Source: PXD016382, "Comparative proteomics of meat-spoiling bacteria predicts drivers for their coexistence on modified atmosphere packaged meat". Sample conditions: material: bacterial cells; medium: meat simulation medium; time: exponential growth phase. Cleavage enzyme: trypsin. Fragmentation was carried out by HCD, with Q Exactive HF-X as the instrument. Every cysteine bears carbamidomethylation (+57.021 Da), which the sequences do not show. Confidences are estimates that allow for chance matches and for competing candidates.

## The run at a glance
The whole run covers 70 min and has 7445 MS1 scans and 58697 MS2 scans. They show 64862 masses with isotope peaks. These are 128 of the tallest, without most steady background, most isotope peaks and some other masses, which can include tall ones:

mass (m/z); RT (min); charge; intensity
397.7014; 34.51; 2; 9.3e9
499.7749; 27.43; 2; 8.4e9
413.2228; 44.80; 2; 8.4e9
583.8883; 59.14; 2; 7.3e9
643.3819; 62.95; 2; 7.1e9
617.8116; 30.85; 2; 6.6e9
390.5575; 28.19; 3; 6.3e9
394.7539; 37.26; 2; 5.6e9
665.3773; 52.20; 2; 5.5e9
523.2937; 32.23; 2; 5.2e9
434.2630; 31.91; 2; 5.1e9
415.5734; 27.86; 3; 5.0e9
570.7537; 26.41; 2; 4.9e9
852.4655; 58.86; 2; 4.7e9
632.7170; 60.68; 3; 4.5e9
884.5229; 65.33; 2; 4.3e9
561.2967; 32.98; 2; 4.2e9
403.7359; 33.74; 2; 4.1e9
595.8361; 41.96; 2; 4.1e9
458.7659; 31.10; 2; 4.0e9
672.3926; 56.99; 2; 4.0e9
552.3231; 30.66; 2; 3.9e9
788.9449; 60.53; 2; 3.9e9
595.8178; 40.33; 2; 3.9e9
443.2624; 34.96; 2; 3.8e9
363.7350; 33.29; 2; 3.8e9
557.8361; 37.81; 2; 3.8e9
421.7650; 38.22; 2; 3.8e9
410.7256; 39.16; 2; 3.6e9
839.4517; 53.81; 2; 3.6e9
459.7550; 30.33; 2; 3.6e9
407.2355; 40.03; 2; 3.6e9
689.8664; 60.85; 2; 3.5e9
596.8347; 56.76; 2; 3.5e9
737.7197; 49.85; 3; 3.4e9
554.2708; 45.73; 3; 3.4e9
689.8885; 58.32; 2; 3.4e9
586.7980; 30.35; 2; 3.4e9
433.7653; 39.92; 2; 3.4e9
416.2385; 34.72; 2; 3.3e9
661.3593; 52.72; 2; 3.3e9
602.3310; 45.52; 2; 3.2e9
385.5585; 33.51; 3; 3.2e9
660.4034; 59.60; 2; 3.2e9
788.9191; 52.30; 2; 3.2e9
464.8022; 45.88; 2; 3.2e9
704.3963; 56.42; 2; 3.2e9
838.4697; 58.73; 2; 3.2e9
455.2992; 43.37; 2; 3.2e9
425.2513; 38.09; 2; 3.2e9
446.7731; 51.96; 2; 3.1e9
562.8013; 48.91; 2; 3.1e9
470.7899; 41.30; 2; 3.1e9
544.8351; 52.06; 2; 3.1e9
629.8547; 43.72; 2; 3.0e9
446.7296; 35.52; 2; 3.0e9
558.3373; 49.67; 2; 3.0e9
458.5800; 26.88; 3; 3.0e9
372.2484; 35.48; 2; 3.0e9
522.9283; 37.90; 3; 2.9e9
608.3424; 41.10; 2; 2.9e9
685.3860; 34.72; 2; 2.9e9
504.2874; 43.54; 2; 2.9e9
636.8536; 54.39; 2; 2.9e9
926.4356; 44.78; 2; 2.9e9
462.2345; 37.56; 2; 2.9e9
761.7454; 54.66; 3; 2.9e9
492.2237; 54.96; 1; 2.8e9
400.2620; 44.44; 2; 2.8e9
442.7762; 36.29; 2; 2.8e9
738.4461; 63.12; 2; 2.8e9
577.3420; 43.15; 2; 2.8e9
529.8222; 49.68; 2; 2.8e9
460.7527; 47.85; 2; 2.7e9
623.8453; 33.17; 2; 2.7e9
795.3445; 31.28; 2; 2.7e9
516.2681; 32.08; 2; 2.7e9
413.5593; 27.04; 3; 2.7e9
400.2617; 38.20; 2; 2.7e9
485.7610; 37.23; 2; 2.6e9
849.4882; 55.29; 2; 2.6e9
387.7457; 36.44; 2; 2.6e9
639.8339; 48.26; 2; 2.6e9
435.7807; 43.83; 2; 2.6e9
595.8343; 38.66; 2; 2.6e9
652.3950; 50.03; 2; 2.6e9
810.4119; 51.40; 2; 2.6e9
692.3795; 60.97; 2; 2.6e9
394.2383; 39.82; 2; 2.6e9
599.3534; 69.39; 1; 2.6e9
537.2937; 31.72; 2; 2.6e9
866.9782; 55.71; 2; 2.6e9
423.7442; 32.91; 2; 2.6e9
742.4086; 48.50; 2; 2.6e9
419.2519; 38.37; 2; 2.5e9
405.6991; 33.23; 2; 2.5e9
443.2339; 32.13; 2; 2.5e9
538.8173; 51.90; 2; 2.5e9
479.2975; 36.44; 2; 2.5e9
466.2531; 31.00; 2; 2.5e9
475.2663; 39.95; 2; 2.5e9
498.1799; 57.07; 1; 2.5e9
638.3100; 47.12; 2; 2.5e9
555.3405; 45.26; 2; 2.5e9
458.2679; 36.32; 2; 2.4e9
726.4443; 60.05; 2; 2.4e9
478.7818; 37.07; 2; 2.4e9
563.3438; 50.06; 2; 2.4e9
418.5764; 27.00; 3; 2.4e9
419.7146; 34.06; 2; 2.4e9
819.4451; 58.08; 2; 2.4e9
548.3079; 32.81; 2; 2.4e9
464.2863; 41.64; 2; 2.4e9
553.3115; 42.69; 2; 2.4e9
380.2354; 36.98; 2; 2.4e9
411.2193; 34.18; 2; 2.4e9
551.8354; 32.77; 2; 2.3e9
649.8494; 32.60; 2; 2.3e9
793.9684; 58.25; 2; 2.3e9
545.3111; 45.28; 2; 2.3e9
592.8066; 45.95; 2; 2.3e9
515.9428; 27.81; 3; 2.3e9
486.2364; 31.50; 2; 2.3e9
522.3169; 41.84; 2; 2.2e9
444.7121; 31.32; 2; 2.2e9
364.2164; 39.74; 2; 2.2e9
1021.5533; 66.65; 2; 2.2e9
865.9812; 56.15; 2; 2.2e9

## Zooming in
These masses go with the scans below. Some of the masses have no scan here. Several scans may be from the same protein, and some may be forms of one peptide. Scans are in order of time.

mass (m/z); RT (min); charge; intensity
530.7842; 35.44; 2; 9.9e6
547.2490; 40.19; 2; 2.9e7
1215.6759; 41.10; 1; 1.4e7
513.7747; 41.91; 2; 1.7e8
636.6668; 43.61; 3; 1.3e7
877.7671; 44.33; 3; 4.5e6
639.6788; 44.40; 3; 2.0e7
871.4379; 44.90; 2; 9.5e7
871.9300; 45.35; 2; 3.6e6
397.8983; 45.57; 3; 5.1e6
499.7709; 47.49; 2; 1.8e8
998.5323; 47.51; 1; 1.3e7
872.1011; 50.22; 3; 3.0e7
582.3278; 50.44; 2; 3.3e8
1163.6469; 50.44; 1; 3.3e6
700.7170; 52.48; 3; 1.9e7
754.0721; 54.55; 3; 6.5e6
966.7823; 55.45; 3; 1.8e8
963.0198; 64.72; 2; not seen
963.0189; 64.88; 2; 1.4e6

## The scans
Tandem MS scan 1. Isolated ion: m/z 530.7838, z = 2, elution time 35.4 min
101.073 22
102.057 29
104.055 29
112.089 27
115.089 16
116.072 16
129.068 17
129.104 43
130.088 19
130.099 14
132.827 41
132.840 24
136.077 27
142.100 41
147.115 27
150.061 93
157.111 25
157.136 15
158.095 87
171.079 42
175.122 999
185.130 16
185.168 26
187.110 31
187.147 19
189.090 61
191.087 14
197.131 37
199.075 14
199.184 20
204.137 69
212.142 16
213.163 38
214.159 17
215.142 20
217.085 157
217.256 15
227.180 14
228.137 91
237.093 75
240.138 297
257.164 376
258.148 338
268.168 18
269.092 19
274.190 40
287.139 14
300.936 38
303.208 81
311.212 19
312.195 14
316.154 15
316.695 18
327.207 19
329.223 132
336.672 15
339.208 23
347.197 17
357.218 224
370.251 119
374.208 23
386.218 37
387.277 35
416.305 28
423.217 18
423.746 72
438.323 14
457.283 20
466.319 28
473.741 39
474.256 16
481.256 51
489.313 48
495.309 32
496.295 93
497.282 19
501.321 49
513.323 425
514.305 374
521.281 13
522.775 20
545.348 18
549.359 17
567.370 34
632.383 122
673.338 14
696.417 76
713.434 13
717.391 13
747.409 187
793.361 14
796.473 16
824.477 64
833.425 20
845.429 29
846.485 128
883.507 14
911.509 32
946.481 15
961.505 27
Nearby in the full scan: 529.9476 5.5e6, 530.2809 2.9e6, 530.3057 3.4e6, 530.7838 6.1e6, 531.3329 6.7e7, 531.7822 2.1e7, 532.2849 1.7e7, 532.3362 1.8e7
Likeliest peptide: unknown

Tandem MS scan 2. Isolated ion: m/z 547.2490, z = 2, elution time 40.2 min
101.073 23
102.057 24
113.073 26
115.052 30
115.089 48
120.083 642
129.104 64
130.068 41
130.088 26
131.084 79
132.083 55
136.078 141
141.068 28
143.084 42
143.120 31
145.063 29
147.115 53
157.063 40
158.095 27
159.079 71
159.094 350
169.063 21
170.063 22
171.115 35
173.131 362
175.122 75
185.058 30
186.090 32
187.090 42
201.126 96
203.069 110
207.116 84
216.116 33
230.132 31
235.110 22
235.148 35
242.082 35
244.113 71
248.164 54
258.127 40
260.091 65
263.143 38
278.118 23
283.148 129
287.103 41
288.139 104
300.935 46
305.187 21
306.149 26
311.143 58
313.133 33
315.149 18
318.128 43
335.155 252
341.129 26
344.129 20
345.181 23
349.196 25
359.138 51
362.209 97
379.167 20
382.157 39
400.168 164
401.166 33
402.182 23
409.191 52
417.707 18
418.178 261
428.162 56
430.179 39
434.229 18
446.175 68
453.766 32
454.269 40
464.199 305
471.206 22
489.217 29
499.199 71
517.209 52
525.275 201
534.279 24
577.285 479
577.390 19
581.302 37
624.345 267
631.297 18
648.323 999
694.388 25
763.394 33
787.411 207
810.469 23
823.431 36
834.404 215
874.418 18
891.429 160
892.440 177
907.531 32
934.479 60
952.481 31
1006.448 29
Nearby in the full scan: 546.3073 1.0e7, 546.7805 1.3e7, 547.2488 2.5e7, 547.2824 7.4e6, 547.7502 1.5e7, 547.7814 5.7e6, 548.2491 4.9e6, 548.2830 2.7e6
Likeliest peptide: SN(+0.98)GWAIECR (prob. 99%)
Interpreted peaks:
m/z 102.06: Imm-E
m/z 158.10: y1-NH3
m/z 159.09: Imm-W
m/z 175.12: y1
m/z 185.06: b2-H2O
m/z 203.07: b2
m/z 216.12: internal-GW-CO
m/z 230.13: internal-WA-CO
m/z 242.08: b3-H2O
m/z 244.11: internal-GW
m/z 258.13: internal-WA
m/z 260.09: b3
m/z 315.15: internal-GWA
m/z 318.13: y2-NH3
m/z 335.16: y2
m/z 359.14: internal-N(+0.98)GW
m/z 409.19: y6-NH3^2
m/z 417.71: y6^2
m/z 418.18: a4
m/z 428.16: b4-H2O
m/z 430.18: internal-N(+0.98)GWA
m/z 446.18: b4
m/z 464.20: y3
m/z 489.22: a5
m/z 499.20: b5-H2O
m/z 517.21: b5
m/z 577.29: y4
m/z 631.30: y5-NH3
m/z 648.32: y5
m/z 834.40: y6
m/z 891.43: y7
m/z 892.44: y7 iso1
m/z 1006.45: y8

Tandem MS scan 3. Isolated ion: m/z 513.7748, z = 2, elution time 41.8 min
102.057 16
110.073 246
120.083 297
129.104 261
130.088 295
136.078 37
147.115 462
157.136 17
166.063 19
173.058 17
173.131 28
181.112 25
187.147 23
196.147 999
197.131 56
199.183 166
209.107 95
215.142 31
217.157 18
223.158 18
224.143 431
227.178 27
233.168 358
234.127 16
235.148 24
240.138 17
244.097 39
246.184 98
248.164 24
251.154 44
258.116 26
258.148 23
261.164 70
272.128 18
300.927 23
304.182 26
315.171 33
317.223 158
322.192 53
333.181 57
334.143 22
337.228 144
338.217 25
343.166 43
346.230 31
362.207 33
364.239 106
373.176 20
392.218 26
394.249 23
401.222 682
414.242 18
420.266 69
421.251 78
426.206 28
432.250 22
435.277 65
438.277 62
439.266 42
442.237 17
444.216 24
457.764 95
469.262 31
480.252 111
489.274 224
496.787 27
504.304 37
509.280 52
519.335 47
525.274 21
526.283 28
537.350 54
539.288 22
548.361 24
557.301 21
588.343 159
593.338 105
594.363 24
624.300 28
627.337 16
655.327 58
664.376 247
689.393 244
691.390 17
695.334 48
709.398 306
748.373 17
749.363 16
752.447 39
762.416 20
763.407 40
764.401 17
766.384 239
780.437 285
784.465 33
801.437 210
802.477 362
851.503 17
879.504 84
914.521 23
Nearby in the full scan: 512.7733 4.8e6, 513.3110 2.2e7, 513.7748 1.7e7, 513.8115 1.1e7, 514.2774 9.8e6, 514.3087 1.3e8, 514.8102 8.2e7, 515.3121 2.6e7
Likeliest peptide: FIAADFNTK (prob. 99%)
Interpreted peaks:
m/z 120.08: Imm-F
m/z 129.10: y1-H2O
m/z 130.09: y1-NH3
m/z 147.12: y1
m/z 233.17: a2
m/z 248.16: y2
m/z 261.16: b2
m/z 362.21: y3
m/z 509.28: y4
m/z 624.30: y5
m/z 748.37: y7-H2O
m/z 749.36: y7-NH3
m/z 766.38: y7

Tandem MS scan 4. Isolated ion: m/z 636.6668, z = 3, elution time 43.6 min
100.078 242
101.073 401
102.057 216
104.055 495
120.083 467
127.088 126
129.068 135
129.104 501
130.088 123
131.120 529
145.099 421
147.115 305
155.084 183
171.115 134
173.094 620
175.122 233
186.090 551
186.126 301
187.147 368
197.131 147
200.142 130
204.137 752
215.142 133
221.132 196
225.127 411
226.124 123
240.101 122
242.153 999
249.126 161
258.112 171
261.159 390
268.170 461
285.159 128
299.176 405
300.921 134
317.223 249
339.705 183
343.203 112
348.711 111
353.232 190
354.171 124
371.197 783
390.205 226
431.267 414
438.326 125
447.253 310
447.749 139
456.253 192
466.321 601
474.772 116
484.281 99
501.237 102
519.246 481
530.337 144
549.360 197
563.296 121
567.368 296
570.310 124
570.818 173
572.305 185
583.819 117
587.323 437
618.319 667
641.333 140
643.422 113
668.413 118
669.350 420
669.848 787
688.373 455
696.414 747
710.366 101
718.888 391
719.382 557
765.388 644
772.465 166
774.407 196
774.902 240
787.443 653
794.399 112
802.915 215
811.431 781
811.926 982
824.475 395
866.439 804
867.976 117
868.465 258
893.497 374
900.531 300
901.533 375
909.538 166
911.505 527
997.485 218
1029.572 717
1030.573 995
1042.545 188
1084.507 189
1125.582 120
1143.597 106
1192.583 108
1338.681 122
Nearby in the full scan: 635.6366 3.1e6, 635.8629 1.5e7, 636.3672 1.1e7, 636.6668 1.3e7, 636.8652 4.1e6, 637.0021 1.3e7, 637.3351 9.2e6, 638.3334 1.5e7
Likeliest peptide: RPVITEQSMTFVEENK (prob. 99%)
Interpreted peaks:
m/z 101.07: Imm-Q
m/z 102.06: Imm-E
m/z 104.06: Imm-M
m/z 120.08: Imm-F
m/z 129.10: y1-H2O
m/z 130.09: y1-NH3
m/z 147.12: y1
m/z 261.16: y2
m/z 339.71: b6-H2O^2
m/z 348.71: b6^2
m/z 353.23: b3
m/z 390.21: y3
m/z 438.33: a4
m/z 447.25: b8-H2O^2
m/z 447.75: b8-NH3^2
m/z 456.25: b8^2
m/z 466.32: b4
m/z 501.24: y4-H2O
m/z 519.25: y4
m/z 549.36: b5-H2O
m/z 563.30: b10-H2O^2
m/z 567.37: b5
m/z 572.31: b10^2
m/z 618.32: y5
m/z 696.41: b6
m/z 765.39: y6
m/z 824.48: b7
m/z 866.44: y7
m/z 893.50: b8-H2O
m/z 911.51: b8
m/z 997.49: y8
m/z 1042.55: b9
m/z 1084.51: y9
m/z 1125.58: b10-H2O
m/z 1143.60: b10
Apparently also in the isolation window: ATIGQVGNEQHELVNIGK [z=3] - b2 173.09, y2 204.14, y3 317.22, b4 343.20, y4 431.27, y5 530.34, y6 643.42, y7 772.47

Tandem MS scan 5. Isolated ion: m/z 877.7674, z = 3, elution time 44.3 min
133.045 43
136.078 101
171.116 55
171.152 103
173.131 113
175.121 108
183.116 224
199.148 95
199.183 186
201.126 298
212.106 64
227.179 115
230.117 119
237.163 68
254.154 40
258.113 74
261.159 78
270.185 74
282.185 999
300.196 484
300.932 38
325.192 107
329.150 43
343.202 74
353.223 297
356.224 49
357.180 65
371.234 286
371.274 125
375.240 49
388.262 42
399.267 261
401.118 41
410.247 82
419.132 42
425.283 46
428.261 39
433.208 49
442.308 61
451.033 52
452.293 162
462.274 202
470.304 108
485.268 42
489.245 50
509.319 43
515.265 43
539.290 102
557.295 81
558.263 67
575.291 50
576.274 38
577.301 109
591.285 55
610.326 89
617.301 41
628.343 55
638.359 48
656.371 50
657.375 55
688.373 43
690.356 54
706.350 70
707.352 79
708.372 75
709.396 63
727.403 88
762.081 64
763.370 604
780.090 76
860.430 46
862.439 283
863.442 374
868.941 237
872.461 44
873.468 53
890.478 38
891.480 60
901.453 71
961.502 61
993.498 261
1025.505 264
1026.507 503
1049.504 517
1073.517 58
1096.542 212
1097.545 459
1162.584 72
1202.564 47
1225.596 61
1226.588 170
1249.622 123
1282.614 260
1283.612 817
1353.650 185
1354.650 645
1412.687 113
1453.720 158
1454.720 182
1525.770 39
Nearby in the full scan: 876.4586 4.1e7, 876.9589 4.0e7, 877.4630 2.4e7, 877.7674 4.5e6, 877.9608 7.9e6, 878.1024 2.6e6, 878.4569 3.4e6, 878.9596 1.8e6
Likeliest peptide: LIEECPSPALNDDLRAEM(+15.99)GDAAVK isolated at M+1 (prob. 75%); something unlisted (prob. 25%)
Interpreted peaks:
m/z 133.05: Imm-C(cam)
m/z 199.18: a2
m/z 227.18: b2
m/z 300.20: y3-NH3
m/z 356.22: b3
m/z 371.23: y4-NH3
m/z 388.26: y4
m/z 485.27: b4
m/z 707.35: y7
m/z 862.44: b15^2
m/z 901.45: y17^2
m/z 961.50: y19-CH4SO^2
m/z 993.50: y19^2
m/z 1073.52: y20^2
m/z 1202.56: y22^2

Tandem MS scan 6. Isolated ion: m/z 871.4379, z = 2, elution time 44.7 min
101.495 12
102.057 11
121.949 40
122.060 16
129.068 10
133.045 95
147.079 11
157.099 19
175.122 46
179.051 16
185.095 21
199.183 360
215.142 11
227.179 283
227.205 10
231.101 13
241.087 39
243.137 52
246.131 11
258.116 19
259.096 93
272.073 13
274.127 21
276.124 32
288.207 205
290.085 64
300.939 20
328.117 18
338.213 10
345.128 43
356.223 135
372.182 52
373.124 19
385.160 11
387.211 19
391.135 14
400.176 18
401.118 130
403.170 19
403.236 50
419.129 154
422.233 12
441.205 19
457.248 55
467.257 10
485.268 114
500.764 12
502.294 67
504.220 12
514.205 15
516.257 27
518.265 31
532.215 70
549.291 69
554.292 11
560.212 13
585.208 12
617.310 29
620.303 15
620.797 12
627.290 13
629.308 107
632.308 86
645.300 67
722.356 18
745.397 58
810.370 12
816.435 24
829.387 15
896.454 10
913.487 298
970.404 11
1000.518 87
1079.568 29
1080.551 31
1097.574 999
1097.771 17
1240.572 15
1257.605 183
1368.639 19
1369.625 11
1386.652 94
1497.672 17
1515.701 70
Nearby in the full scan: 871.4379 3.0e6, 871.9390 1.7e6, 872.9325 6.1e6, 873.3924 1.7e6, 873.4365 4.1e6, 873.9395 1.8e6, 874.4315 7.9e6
Likeliest peptide: LIEECPSPALNDDLR (prob. 99%)
Interpreted peaks:
m/z 102.06: Imm-E
m/z 133.05: Imm-C(cam)
m/z 157.10: internal-PS-CO
m/z 175.12: y1
m/z 185.10: internal-PS
m/z 199.18: a2
m/z 215.14: internal-IE-CO
m/z 227.18: b2
m/z 231.10: internal-EE-CO
m/z 241.09: internal-EE-H2O
m/z 243.14: internal-IE
m/z 259.10: internal-EE
m/z 272.07: internal-EC-H2O
m/z 288.21: y2
m/z 290.09: internal-EC
m/z 338.21: b3-H2O
m/z 345.13: internal-CPS
m/z 356.22: b3
m/z 372.18: internal-IEE
m/z 401.12: internal-EEC-H2O
m/z 403.24: y3
m/z 419.13: internal-EEC
m/z 457.25: y8^2
m/z 467.26: b4-H2O
m/z 485.27: b4
m/z 500.76: y9^2
m/z 518.27: y4
m/z 532.22: internal-IEEC
m/z 549.29: y10^2
m/z 617.31: a5
m/z 620.30: y11-H2O^2
m/z 620.80: y11-NH3^2
m/z 627.29: b5-H2O
m/z 629.31: y11^2
m/z 632.31: y5
m/z 645.30: b5
m/z 745.40: y6
m/z 816.44: y7
m/z 829.39: b7
m/z 896.45: y8-NH3
m/z 913.49: y8
m/z 1000.52: y9
m/z 1079.57: y10-H2O
m/z 1080.55: y10-NH3
m/z 1097.57: y10
m/z 1240.57: y11-NH3
m/z 1257.61: y11
m/z 1368.64: y12-H2O
m/z 1369.63: y12-NH3
m/z 1386.65: y12
m/z 1497.67: y13-H2O
m/z 1515.70: y13

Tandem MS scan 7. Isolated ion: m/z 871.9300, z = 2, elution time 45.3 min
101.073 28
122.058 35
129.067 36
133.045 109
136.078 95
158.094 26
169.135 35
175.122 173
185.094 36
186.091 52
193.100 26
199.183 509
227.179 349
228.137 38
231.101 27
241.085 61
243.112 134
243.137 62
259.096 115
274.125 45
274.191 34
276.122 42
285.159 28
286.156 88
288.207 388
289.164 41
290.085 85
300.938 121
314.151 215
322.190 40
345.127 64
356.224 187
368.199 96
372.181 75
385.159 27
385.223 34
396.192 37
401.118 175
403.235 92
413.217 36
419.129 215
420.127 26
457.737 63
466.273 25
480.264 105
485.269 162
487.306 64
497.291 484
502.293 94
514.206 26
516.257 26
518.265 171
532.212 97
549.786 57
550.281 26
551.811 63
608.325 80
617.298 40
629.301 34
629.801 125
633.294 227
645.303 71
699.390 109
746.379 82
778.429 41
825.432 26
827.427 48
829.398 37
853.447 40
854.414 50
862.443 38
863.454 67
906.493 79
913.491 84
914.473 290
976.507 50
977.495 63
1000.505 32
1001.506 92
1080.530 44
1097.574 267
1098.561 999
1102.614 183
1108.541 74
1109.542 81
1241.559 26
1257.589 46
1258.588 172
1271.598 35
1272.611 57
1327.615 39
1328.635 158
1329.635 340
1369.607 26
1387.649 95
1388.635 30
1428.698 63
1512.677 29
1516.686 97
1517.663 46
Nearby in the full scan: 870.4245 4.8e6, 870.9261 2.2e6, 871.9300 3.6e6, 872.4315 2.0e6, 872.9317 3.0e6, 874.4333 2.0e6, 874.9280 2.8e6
Compared with scan 6, this peptide measures about 0.98 Da heavier. The peaks in common include scan 6's b2, b3, b4, b5, y1, y2, y3 and y4. Shifted by that mass, divided by the ion's charge: that scan's y5 to 633.29, y6 to 746.38, y8 to 914.47, y8^2 to 457.74, y9 to 1001.51.
Likeliest peptide: LIEECPSPALN(+0.98)DDLR (prob. 99%)
Interpreted peaks:
m/z 133.05: Imm-C(cam)
m/z 158.09: y1-NH3
m/z 175.12: y1
m/z 185.09: internal-PS
m/z 199.18: a2
m/z 227.18: b2
m/z 231.10: internal-EE-CO
m/z 241.09: internal-EE-H2O
m/z 243.14: internal-IE
m/z 259.10: internal-EE
m/z 288.21: y2
m/z 290.09: internal-EC
m/z 345.13: internal-CPS
m/z 356.22: b3
m/z 372.18: internal-IEE
m/z 385.22: y3-H2O
m/z 401.12: internal-EEC-H2O
m/z 403.24: y3
m/z 419.13: internal-EEC
m/z 457.74: y8^2
m/z 466.27: internal-PSPAL
m/z 485.27: b4
m/z 518.27: y4
m/z 532.21: internal-IEEC
m/z 549.79: y10^2
m/z 629.80: y11^2
m/z 633.29: y5
m/z 645.30: b5
m/z 746.38: y6
m/z 914.47: y8
m/z 1001.51: y9
m/z 1098.56: y10
m/z 1241.56: y11-NH3
m/z 1258.59: y11
m/z 1387.65: y12
m/z 1516.69: y13

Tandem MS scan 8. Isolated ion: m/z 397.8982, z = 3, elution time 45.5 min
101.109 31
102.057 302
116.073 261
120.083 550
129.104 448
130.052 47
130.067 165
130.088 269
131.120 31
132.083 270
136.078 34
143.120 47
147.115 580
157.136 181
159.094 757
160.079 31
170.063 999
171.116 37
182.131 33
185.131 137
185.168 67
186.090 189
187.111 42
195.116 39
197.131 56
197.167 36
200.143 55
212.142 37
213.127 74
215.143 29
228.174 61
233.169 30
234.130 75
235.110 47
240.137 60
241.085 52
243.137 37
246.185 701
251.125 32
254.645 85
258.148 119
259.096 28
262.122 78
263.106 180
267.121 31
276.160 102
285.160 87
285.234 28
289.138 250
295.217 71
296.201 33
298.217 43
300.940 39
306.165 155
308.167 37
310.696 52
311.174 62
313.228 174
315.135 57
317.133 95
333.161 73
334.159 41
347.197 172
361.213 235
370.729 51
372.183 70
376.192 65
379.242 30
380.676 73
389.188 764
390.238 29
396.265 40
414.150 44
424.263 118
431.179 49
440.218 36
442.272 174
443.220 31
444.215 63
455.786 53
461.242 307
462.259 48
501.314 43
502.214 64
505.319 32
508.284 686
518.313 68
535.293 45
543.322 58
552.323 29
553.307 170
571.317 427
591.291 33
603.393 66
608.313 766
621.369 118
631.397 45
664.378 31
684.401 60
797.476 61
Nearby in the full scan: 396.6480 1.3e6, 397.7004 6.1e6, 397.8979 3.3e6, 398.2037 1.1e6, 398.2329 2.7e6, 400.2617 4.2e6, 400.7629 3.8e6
Likeliest peptide: KAIEEIFDVK (prob. 99%)
Interpreted peaks:
m/z 101.11: a1
m/z 102.06: Imm-E
m/z 120.08: Imm-F
m/z 129.10: y1-H2O
m/z 130.09: y1-NH3
m/z 147.12: y1
m/z 182.13: b2-H2O
m/z 200.14: b2
m/z 213.13: b4-NH3^2
m/z 228.17: y2-H2O
m/z 246.19: y2
m/z 254.65: y4^2
m/z 285.23: a3
m/z 295.22: b3-H2O
m/z 296.20: b3-NH3
m/z 313.23: b3
m/z 361.21: y3
m/z 372.18: internal-IEE
m/z 376.19: internal-IFD
m/z 424.26: b4-H2O
m/z 442.27: b4
m/z 443.22: internal-AIEE
m/z 508.28: y4
m/z 543.32: a5
m/z 553.31: b5-H2O
m/z 571.32: b5
m/z 621.37: y5
m/z 684.40: b6

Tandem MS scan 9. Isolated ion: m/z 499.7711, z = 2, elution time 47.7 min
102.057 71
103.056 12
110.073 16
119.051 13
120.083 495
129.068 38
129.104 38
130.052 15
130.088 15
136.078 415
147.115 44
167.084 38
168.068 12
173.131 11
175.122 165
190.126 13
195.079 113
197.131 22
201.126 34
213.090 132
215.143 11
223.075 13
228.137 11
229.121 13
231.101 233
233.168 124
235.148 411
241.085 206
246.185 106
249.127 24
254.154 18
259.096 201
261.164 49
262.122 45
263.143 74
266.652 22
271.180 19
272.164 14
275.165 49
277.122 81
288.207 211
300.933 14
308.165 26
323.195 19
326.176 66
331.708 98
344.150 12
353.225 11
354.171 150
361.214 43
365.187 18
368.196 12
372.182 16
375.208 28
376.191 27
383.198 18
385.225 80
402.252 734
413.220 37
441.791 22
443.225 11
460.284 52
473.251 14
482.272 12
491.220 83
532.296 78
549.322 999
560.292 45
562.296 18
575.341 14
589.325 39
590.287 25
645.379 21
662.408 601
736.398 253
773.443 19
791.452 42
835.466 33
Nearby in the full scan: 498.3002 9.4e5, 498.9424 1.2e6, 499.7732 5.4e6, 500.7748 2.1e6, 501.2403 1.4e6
Likeliest peptide: YVFEVDVK (prob. 99%)
Interpreted peaks:
m/z 102.06: Imm-E
m/z 120.08: Imm-F
m/z 129.10: y1-H2O
m/z 130.09: y1-NH3
m/z 136.08: Imm-Y
m/z 147.12: y1
m/z 235.15: a2
m/z 246.19: y2
m/z 263.14: b2
m/z 344.15: internal-EVD
m/z 361.21: y3
m/z 376.19: internal-VFE
m/z 460.28: y4
m/z 491.22: internal-FEVD
m/z 589.33: y5
m/z 736.40: y6
m/z 835.47: y7

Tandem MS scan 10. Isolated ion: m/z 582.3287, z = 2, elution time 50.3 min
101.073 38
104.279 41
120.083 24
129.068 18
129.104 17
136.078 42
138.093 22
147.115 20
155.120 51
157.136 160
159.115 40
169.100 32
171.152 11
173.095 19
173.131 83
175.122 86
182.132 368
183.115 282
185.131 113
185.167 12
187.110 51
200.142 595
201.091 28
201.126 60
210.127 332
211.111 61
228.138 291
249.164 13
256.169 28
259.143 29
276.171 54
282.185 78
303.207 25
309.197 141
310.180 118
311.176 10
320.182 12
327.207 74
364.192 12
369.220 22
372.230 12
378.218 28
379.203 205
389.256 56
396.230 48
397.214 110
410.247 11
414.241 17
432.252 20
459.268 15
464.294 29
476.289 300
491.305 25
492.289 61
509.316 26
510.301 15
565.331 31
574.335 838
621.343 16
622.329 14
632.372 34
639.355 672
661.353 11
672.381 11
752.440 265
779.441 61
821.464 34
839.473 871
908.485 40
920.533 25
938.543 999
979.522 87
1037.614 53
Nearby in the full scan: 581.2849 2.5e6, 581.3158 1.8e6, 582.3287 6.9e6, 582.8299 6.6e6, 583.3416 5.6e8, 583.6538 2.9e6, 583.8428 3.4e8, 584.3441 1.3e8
Likeliest peptide: ALAEFSIEGVK (prob. 90%)
Interpreted peaks:
m/z 120.08: Imm-F
m/z 129.10: y1-H2O
m/z 147.12: y1
m/z 157.14: a2
m/z 185.13: b2
m/z 256.17: b3
m/z 303.21: y3
m/z 414.24: y4-H2O
m/z 432.25: y4
m/z 632.37: y6
m/z 779.44: y7
m/z 908.49: y8
m/z 979.52: y9

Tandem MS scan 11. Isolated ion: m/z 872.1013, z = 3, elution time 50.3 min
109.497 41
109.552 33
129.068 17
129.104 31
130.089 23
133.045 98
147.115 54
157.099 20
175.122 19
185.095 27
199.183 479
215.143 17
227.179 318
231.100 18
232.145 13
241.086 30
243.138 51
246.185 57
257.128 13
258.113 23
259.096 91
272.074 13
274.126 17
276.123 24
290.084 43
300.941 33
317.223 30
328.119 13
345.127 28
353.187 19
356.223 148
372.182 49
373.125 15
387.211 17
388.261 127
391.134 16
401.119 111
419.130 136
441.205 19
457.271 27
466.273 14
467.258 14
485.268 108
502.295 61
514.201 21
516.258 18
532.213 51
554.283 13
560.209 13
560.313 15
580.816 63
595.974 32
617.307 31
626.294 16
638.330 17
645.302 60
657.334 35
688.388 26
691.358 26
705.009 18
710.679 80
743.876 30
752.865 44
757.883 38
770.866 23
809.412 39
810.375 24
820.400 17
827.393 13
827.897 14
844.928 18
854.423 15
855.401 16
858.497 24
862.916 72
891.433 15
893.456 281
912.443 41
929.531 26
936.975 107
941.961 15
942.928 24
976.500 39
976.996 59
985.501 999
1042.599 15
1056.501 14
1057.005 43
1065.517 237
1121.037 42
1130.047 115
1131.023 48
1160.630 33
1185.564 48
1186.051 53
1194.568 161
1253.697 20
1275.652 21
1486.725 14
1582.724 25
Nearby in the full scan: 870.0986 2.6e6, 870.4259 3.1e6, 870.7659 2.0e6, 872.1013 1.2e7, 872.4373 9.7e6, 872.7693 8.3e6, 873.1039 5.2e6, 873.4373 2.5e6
Relative to scan 6, the neutral mass is about 872.42 Da heavier. Shared peaks include scan 6's b2, b3, b4 and b5. Shifted by that mass, divided by the ion's charge: scan 6's y2 to 1160.63 (y11 here), y3 to 1275.65 (y12 here), y8^2 to 893.46 (y17^2 here), y9^2 to 936.98 (y18^2 here), y10^2 to 985.50 (y19^2 here).
Likeliest peptide: LIEECPSPALNDDLRAEMGDAAVK (prob. 99%)
Interpreted peaks:
m/z 129.10: y1-H2O
m/z 130.09: y1-NH3
m/z 133.05: Imm-C(cam)
m/z 147.12: y1
m/z 157.10: internal-PS-CO
m/z 185.10: internal-PS
m/z 199.18: a2
m/z 215.14: internal-IE-CO
m/z 227.18: b2
m/z 231.10: internal-EE-CO
m/z 241.09: internal-EE-H2O
m/z 243.14: internal-IE
m/z 246.19: y2
m/z 258.11: internal-DAA
m/z 259.10: internal-EE
m/z 272.07: internal-EC-H2O
m/z 290.08: internal-EC
m/z 317.22: y3
m/z 345.13: internal-CPS
m/z 353.19: internal-PSPA
m/z 356.22: b3
m/z 372.18: internal-IEE
m/z 388.26: y4
m/z 401.12: internal-EEC-H2O
m/z 419.13: internal-EEC
m/z 457.27: a4
m/z 466.27: internal-PSPAL
m/z 467.26: b4-H2O
m/z 485.27: b4
m/z 532.21: internal-IEEC
m/z 560.31: y6
m/z 580.82: y11^2
m/z 617.31: a5
m/z 638.33: y12^2
m/z 645.30: b5
m/z 691.36: y7
m/z 752.87: y14^2
m/z 809.41: y15^2
m/z 820.40: y8
m/z 844.93: y16^2
m/z 891.43: y9
m/z 893.46: y17^2
m/z 936.98: y18^2
m/z 976.50: y19-H2O^2
m/z 977.00: y19-NH3^2
m/z 985.50: y19^2
m/z 1056.50: b19^2
m/z 1057.01: y20-NH3^2
m/z 1065.52: y20^2
m/z 1121.04: y21-H2O^2
m/z 1130.05: y21^2
m/z 1160.63: y11
m/z 1185.56: y22-H2O^2
m/z 1186.05: y22-NH3^2
m/z 1194.57: y22^2
m/z 1275.65: y12
m/z 1486.73: y14-H2O

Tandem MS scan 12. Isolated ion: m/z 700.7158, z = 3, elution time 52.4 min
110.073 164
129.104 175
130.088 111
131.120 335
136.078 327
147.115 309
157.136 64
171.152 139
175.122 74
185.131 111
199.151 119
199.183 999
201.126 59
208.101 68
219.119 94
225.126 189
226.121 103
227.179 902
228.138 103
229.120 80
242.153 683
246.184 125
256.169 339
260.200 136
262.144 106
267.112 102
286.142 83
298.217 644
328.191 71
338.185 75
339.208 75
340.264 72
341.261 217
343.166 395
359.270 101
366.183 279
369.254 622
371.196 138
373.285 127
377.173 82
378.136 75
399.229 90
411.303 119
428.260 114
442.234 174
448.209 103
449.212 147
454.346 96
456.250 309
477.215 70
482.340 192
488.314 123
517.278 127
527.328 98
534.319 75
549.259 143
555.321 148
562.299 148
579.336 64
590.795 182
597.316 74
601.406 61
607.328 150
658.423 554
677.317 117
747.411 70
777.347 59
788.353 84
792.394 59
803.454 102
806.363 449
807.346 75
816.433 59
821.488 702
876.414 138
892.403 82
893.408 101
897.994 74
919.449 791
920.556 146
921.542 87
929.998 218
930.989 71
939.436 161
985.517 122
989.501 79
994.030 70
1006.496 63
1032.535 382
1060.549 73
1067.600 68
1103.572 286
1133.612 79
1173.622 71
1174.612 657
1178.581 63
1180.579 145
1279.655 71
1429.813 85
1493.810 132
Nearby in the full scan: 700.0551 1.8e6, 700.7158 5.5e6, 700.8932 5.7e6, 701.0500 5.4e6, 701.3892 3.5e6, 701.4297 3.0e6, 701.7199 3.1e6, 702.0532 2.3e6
Likeliest peptide: IQVEHPVTEM(+15.99)VYGIDLIK (prob. 99%)
Interpreted peaks:
m/z 110.07: Imm-H
m/z 129.10: y1-H2O
m/z 130.09: y1-NH3
m/z 136.08: Imm-Y
m/z 147.12: y1
m/z 225.13: b2-NH3
m/z 242.15: b2
m/z 260.20: y2
m/z 286.14: internal-GID
m/z 366.18: internal-VEH
m/z 373.29: y3
m/z 378.14: internal-TEM(+15.99)
m/z 399.23: internal-GIDL
m/z 449.21: internal-YGID
m/z 488.31: y4
m/z 517.28: b9^2
m/z 579.34: a5
m/z 590.80: b10^2
m/z 601.41: y5
m/z 607.33: b5
m/z 658.42: y6
m/z 747.41: y13^2
m/z 803.45: b7
m/z 821.49: y7
m/z 897.99: y16-CH4SO^2
m/z 920.56: y8
m/z 930.00: y16^2
m/z 985.52: y17-NH3^2
m/z 994.03: y17^2
m/z 1067.60: y9
m/z 1180.58: b10
m/z 1279.66: b11
m/z 1429.81: y13-CH4SO
m/z 1493.81: y13
Apparently also in the isolation window: LLAAIIEQTADDK [z=2] - b2 227.18, y2 262.14, b3 298.22, b4 369.25, y3 377.17, y4 448.21, b5 482.34, y5 549.26, y6 677.32, y7 806.36, y8 919.45, y9 1032.54, y10 1103.57, y11 1174.61

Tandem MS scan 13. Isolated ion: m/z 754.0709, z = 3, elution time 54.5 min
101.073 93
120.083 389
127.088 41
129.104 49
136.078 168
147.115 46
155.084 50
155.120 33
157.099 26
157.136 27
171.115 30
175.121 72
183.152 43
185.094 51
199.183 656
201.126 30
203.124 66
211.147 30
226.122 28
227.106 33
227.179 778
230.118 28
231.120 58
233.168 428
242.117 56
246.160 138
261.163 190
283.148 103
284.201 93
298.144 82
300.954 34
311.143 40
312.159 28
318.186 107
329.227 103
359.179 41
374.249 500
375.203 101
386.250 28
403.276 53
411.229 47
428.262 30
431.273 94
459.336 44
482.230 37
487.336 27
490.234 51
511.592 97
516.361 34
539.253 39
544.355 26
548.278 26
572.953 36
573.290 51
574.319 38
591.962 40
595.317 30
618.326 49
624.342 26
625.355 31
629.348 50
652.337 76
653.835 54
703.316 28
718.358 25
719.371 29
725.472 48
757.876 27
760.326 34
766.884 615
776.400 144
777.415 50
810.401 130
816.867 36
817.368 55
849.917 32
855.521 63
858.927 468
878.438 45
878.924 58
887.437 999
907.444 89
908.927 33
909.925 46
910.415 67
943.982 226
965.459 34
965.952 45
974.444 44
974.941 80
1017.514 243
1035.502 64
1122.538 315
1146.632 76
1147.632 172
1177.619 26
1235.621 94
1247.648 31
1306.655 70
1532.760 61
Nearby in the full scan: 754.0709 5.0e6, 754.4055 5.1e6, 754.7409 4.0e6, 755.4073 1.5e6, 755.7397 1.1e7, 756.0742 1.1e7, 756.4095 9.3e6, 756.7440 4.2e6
Likeliest peptide: LIFIGPSPEAISQMGTKDEAR (prob. 99%)
Interpreted peaks:
m/z 101.07: Imm-Q
m/z 120.08: Imm-F
m/z 127.09: internal-GP-CO
m/z 155.08: internal-GP
m/z 157.10: internal-PS-CO
m/z 171.12: internal-IG
m/z 175.12: y1
m/z 185.09: internal-PS
m/z 199.18: a2
m/z 201.13: internal-IS
m/z 227.11: internal-PE
m/z 227.18: b2
m/z 233.17: internal-IF-CO
m/z 242.12: internal-GPS
m/z 246.16: y2
m/z 261.16: internal-IF
m/z 298.14: internal-PEA
m/z 318.19: internal-FIG
m/z 374.25: b3
m/z 375.20: y3
m/z 411.23: internal-PEAI
m/z 431.27: internal-IFIG
m/z 459.34: a4
m/z 482.23: internal-PSPEA
m/z 487.34: b4
m/z 490.23: y4
m/z 516.36: a5
m/z 544.36: b5
m/z 595.32: internal-PSPEAI
m/z 618.33: y5
m/z 653.84: y12^2
m/z 718.36: y13^2
m/z 757.88: y14-H2O^2
m/z 766.88: y14^2
m/z 776.40: y7
m/z 810.40: y15^2
m/z 849.92: y16-H2O^2
m/z 858.93: y16^2
m/z 878.44: y17-H2O^2
m/z 878.92: y17-NH3^2
m/z 887.44: y17^2
m/z 907.44: y8
m/z 943.98: y18^2
m/z 1017.51: y19^2
m/z 1035.50: y9
m/z 1122.54: y10
m/z 1235.62: y11
m/z 1306.66: y12
m/z 1532.76: y14

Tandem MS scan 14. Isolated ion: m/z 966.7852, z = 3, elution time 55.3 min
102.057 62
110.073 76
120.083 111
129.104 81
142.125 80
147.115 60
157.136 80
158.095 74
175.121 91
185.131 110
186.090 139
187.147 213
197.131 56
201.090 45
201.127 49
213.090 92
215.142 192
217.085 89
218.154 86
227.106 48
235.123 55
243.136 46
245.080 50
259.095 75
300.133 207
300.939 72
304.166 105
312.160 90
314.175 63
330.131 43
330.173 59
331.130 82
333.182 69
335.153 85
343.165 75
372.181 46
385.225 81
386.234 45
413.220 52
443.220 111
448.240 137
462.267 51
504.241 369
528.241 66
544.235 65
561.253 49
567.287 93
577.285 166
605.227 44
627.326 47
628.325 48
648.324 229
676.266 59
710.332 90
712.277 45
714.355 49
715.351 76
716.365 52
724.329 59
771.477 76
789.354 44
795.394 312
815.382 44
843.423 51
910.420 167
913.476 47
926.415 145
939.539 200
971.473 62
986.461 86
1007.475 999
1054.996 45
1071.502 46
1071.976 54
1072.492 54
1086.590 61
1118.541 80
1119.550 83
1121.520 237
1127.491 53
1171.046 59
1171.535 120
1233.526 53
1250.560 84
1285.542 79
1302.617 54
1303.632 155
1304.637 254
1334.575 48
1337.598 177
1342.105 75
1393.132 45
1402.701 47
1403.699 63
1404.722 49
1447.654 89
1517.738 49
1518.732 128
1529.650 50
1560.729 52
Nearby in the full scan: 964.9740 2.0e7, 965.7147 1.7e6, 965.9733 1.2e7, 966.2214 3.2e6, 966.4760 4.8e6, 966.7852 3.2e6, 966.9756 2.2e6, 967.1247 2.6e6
Likeliest peptide: LTDCDAIHPGYGFLSENPDFAEICR isolated at M+1 (prob. 99%)
Interpreted peaks:
m/z 102.06: Imm-E
m/z 110.07: Imm-H
m/z 120.08: Imm-F
m/z 157.14: internal-AI-CO
m/z 158.10: y1-NH3
m/z 175.12: y1
m/z 185.13: internal-AI
m/z 187.15: a2
m/z 197.13: b2-H2O
m/z 201.09: internal-AE
m/z 201.13: internal-LS
m/z 213.09: internal-PD
m/z 215.14: b2
m/z 217.09: internal-TD
m/z 235.12: internal-HP
m/z 243.14: internal-EI
m/z 312.16: b3-H2O
m/z 314.18: internal-AEI
m/z 330.17: b3
m/z 331.13: internal-SEN
m/z 335.15: y2
m/z 448.24: y3
m/z 504.24: y8^2
m/z 577.29: y4
m/z 605.23: b5
m/z 648.32: y5
m/z 676.27: b6
m/z 724.33: b13^2
m/z 789.35: b7
m/z 795.39: y6
m/z 815.38: b15-H2O^2
m/z 910.42: y7
m/z 926.42: b8
m/z 986.46: y17^2
m/z 1007.48: y8
m/z 1055.00: y18^2
m/z 1121.52: y9
m/z 1233.53: y10-NH3
m/z 1250.56: y10
m/z 1337.60: y11
m/z 1342.11: y23^2
m/z 1447.65: b13
m/z 1560.73: b14

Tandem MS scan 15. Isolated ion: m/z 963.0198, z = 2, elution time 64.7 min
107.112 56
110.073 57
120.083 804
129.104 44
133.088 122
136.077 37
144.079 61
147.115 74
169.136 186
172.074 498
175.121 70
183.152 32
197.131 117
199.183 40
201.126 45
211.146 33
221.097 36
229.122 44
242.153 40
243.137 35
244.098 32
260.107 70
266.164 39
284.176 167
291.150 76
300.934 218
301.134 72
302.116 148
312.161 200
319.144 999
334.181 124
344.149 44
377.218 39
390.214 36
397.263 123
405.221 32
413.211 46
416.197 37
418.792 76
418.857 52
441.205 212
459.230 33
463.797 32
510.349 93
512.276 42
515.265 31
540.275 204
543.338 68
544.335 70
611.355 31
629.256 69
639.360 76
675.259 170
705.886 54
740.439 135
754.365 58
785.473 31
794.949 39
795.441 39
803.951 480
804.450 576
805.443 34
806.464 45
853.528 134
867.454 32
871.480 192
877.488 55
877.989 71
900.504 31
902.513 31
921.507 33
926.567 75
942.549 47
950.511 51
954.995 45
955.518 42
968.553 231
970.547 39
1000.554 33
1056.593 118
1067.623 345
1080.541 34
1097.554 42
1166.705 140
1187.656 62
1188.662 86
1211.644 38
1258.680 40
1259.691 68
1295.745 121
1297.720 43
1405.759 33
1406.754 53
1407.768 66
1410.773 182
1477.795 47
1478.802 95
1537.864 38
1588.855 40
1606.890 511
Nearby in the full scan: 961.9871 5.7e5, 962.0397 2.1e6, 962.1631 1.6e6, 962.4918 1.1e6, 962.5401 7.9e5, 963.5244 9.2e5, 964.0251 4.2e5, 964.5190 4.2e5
Likeliest peptide: NGFPVDEVVDLTEILHK (prob. 99%)
Interpreted peaks:
m/z 110.07: Imm-H
m/z 120.08: Imm-F
m/z 129.10: y1-H2O
m/z 144.08: a2
m/z 147.12: y1
m/z 169.14: internal-PV-CO
m/z 172.07: b2
m/z 197.13: internal-PV
m/z 201.13: internal-EV-CO
m/z 229.12: internal-EV
m/z 243.14: internal-EI
m/z 266.16: y2-H2O
m/z 284.18: y2
m/z 291.15: a3
m/z 301.13: b3-H2O
m/z 302.12: b3-NH3
m/z 312.16: internal-PVD
m/z 319.14: b3
m/z 344.15: internal-VDE
m/z 397.26: y3
m/z 416.20: b4
m/z 441.21: internal-PVDE
m/z 459.23: internal-FPVD
m/z 510.35: y4
m/z 515.27: b5
m/z 540.28: internal-PVDEV
m/z 639.36: y11-H2O^2
m/z 705.89: y12^2
m/z 740.44: y6
m/z 794.95: y14-H2O^2
m/z 795.44: y14-NH3^2
m/z 803.95: y14^2
m/z 804.45: y14^2 iso1
m/z 853.53: y7
m/z 877.49: y15^2
m/z 877.99: y15^2 iso1
m/z 968.55: y8
m/z 1067.62: y9
m/z 1166.71: y10
m/z 1295.75: y11
m/z 1410.77: y12
m/z 1606.89: y14

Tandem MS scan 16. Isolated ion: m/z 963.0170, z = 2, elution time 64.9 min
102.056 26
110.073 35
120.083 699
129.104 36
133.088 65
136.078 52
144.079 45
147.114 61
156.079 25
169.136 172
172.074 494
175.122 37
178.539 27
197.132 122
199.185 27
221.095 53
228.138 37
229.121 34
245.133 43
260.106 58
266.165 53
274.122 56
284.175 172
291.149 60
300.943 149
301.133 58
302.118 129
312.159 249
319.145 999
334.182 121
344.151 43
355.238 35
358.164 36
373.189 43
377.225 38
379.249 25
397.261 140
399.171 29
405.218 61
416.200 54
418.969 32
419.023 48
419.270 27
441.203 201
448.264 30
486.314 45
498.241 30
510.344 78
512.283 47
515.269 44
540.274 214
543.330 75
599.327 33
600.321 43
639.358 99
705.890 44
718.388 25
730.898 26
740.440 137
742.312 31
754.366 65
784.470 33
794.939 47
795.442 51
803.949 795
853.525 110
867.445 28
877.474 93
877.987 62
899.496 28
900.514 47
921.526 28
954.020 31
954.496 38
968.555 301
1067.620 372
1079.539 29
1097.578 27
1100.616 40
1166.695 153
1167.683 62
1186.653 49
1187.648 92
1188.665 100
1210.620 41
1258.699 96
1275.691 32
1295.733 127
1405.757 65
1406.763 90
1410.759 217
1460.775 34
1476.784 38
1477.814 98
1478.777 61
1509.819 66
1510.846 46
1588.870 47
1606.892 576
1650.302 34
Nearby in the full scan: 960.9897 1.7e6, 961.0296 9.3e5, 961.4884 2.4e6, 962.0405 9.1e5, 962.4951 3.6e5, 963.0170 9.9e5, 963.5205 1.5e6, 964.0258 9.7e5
Same precursor as scan 15 and at about the same time. Recurring here: that scan's y9, y10, y11, y12, y12^2, y14, y14^2 and y15^2.
Likeliest peptide: NGFPVDEVVDLTEILHK (prob. 99%)
Interpreted peaks:
m/z 102.06: Imm-E
m/z 110.07: Imm-H
m/z 120.08: Imm-F
m/z 129.10: y1-H2O
m/z 144.08: a2
m/z 147.11: y1
m/z 169.14: internal-PV-CO
m/z 172.07: b2
m/z 197.13: internal-PV
m/z 229.12: internal-EV
m/z 245.13: internal-FP
m/z 266.17: y2-H2O
m/z 284.18: y2
m/z 291.15: a3
m/z 301.13: b3-H2O
m/z 302.12: b3-NH3
m/z 312.16: internal-PVD
m/z 319.15: b3
m/z 344.15: internal-VDE
m/z 379.25: y3-H2O
m/z 397.26: y3
m/z 399.17: b4-NH3
m/z 416.20: b4
m/z 441.20: internal-PVDE
m/z 498.24: b5-NH3
m/z 510.34: y4
m/z 515.27: b5
m/z 540.27: internal-PVDEV
m/z 639.36: y11-H2O^2
m/z 705.89: y12^2
m/z 740.44: y6
m/z 742.31: b7-NH3
m/z 794.94: y14-H2O^2
m/z 795.44: y14-NH3^2
m/z 803.95: y14^2
m/z 853.53: y7
m/z 877.47: y15^2
m/z 954.02: precursor-H2O^2
m/z 954.50: precursor-NH3^2
m/z 968.56: y8
m/z 1067.62: y9
m/z 1166.70: y10
m/z 1295.73: y11
m/z 1410.76: y12
m/z 1509.82: y13
m/z 1588.87: y14-H2O
m/z 1606.89: y14

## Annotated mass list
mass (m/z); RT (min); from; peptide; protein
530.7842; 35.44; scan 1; unassigned; -
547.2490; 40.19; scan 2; SN(+0.98)GWAIECR; accC
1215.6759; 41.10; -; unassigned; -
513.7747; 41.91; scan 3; FIAADFNTK; accC
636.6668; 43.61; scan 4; RPVITEQSMTFVEENK; rplW
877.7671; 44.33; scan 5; LIEECPSPALNDDLRAEM(+15.99)GDAAVK isolated at M+1 (uncertain); accC, if the peptide is right
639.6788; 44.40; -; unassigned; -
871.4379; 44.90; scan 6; LIEECPSPALNDDLR; accC
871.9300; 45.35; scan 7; LIEECPSPALN(+0.98)DDLR; accC
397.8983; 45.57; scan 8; KAIEEIFDVK; rplW
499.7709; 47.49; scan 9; YVFEVDVK; rplW
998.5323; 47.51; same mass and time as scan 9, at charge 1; YVFEVDVK; rplW
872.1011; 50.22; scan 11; LIEECPSPALNDDLRAEMGDAAVK; accC
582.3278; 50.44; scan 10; ALAEFSIEGVK; accC
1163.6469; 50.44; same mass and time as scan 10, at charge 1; ALAEFSIEGVK; accC
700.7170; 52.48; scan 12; IQVEHPVTEM(+15.99)VYGIDLIK; accC
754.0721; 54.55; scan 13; LIFIGPSPEAISQMGTKDEAR; accC
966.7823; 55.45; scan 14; LTDCDAIHPGYGFLSENPDFAEICR isolated at M+1; accC
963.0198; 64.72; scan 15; NGFPVDEVVDLTEILHK; DNA-binding protein (A0A291KE66)
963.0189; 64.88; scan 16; NGFPVDEVVDLTEILHK; DNA-binding protein (A0A291KE66)

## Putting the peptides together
- Scans 2, 3, 6, 7, 10, 11, 12, 13 and 14: 8 peptides of Biotin carboxylase (accC, A0A1D2KVA8). These scans cover residues 72-96, 100-120, 238-261, 294-311, 331-339, 407-417 and 432-440 of its 452 residues. Scan 5 may belong here too.
- Scans 4, 8 and 9: 3 peptides of Large ribosomal subunit protein uL23 (rplW, A0A1D2LV84). These scans cover residues 9-32 and 40-49 of its 94 residues.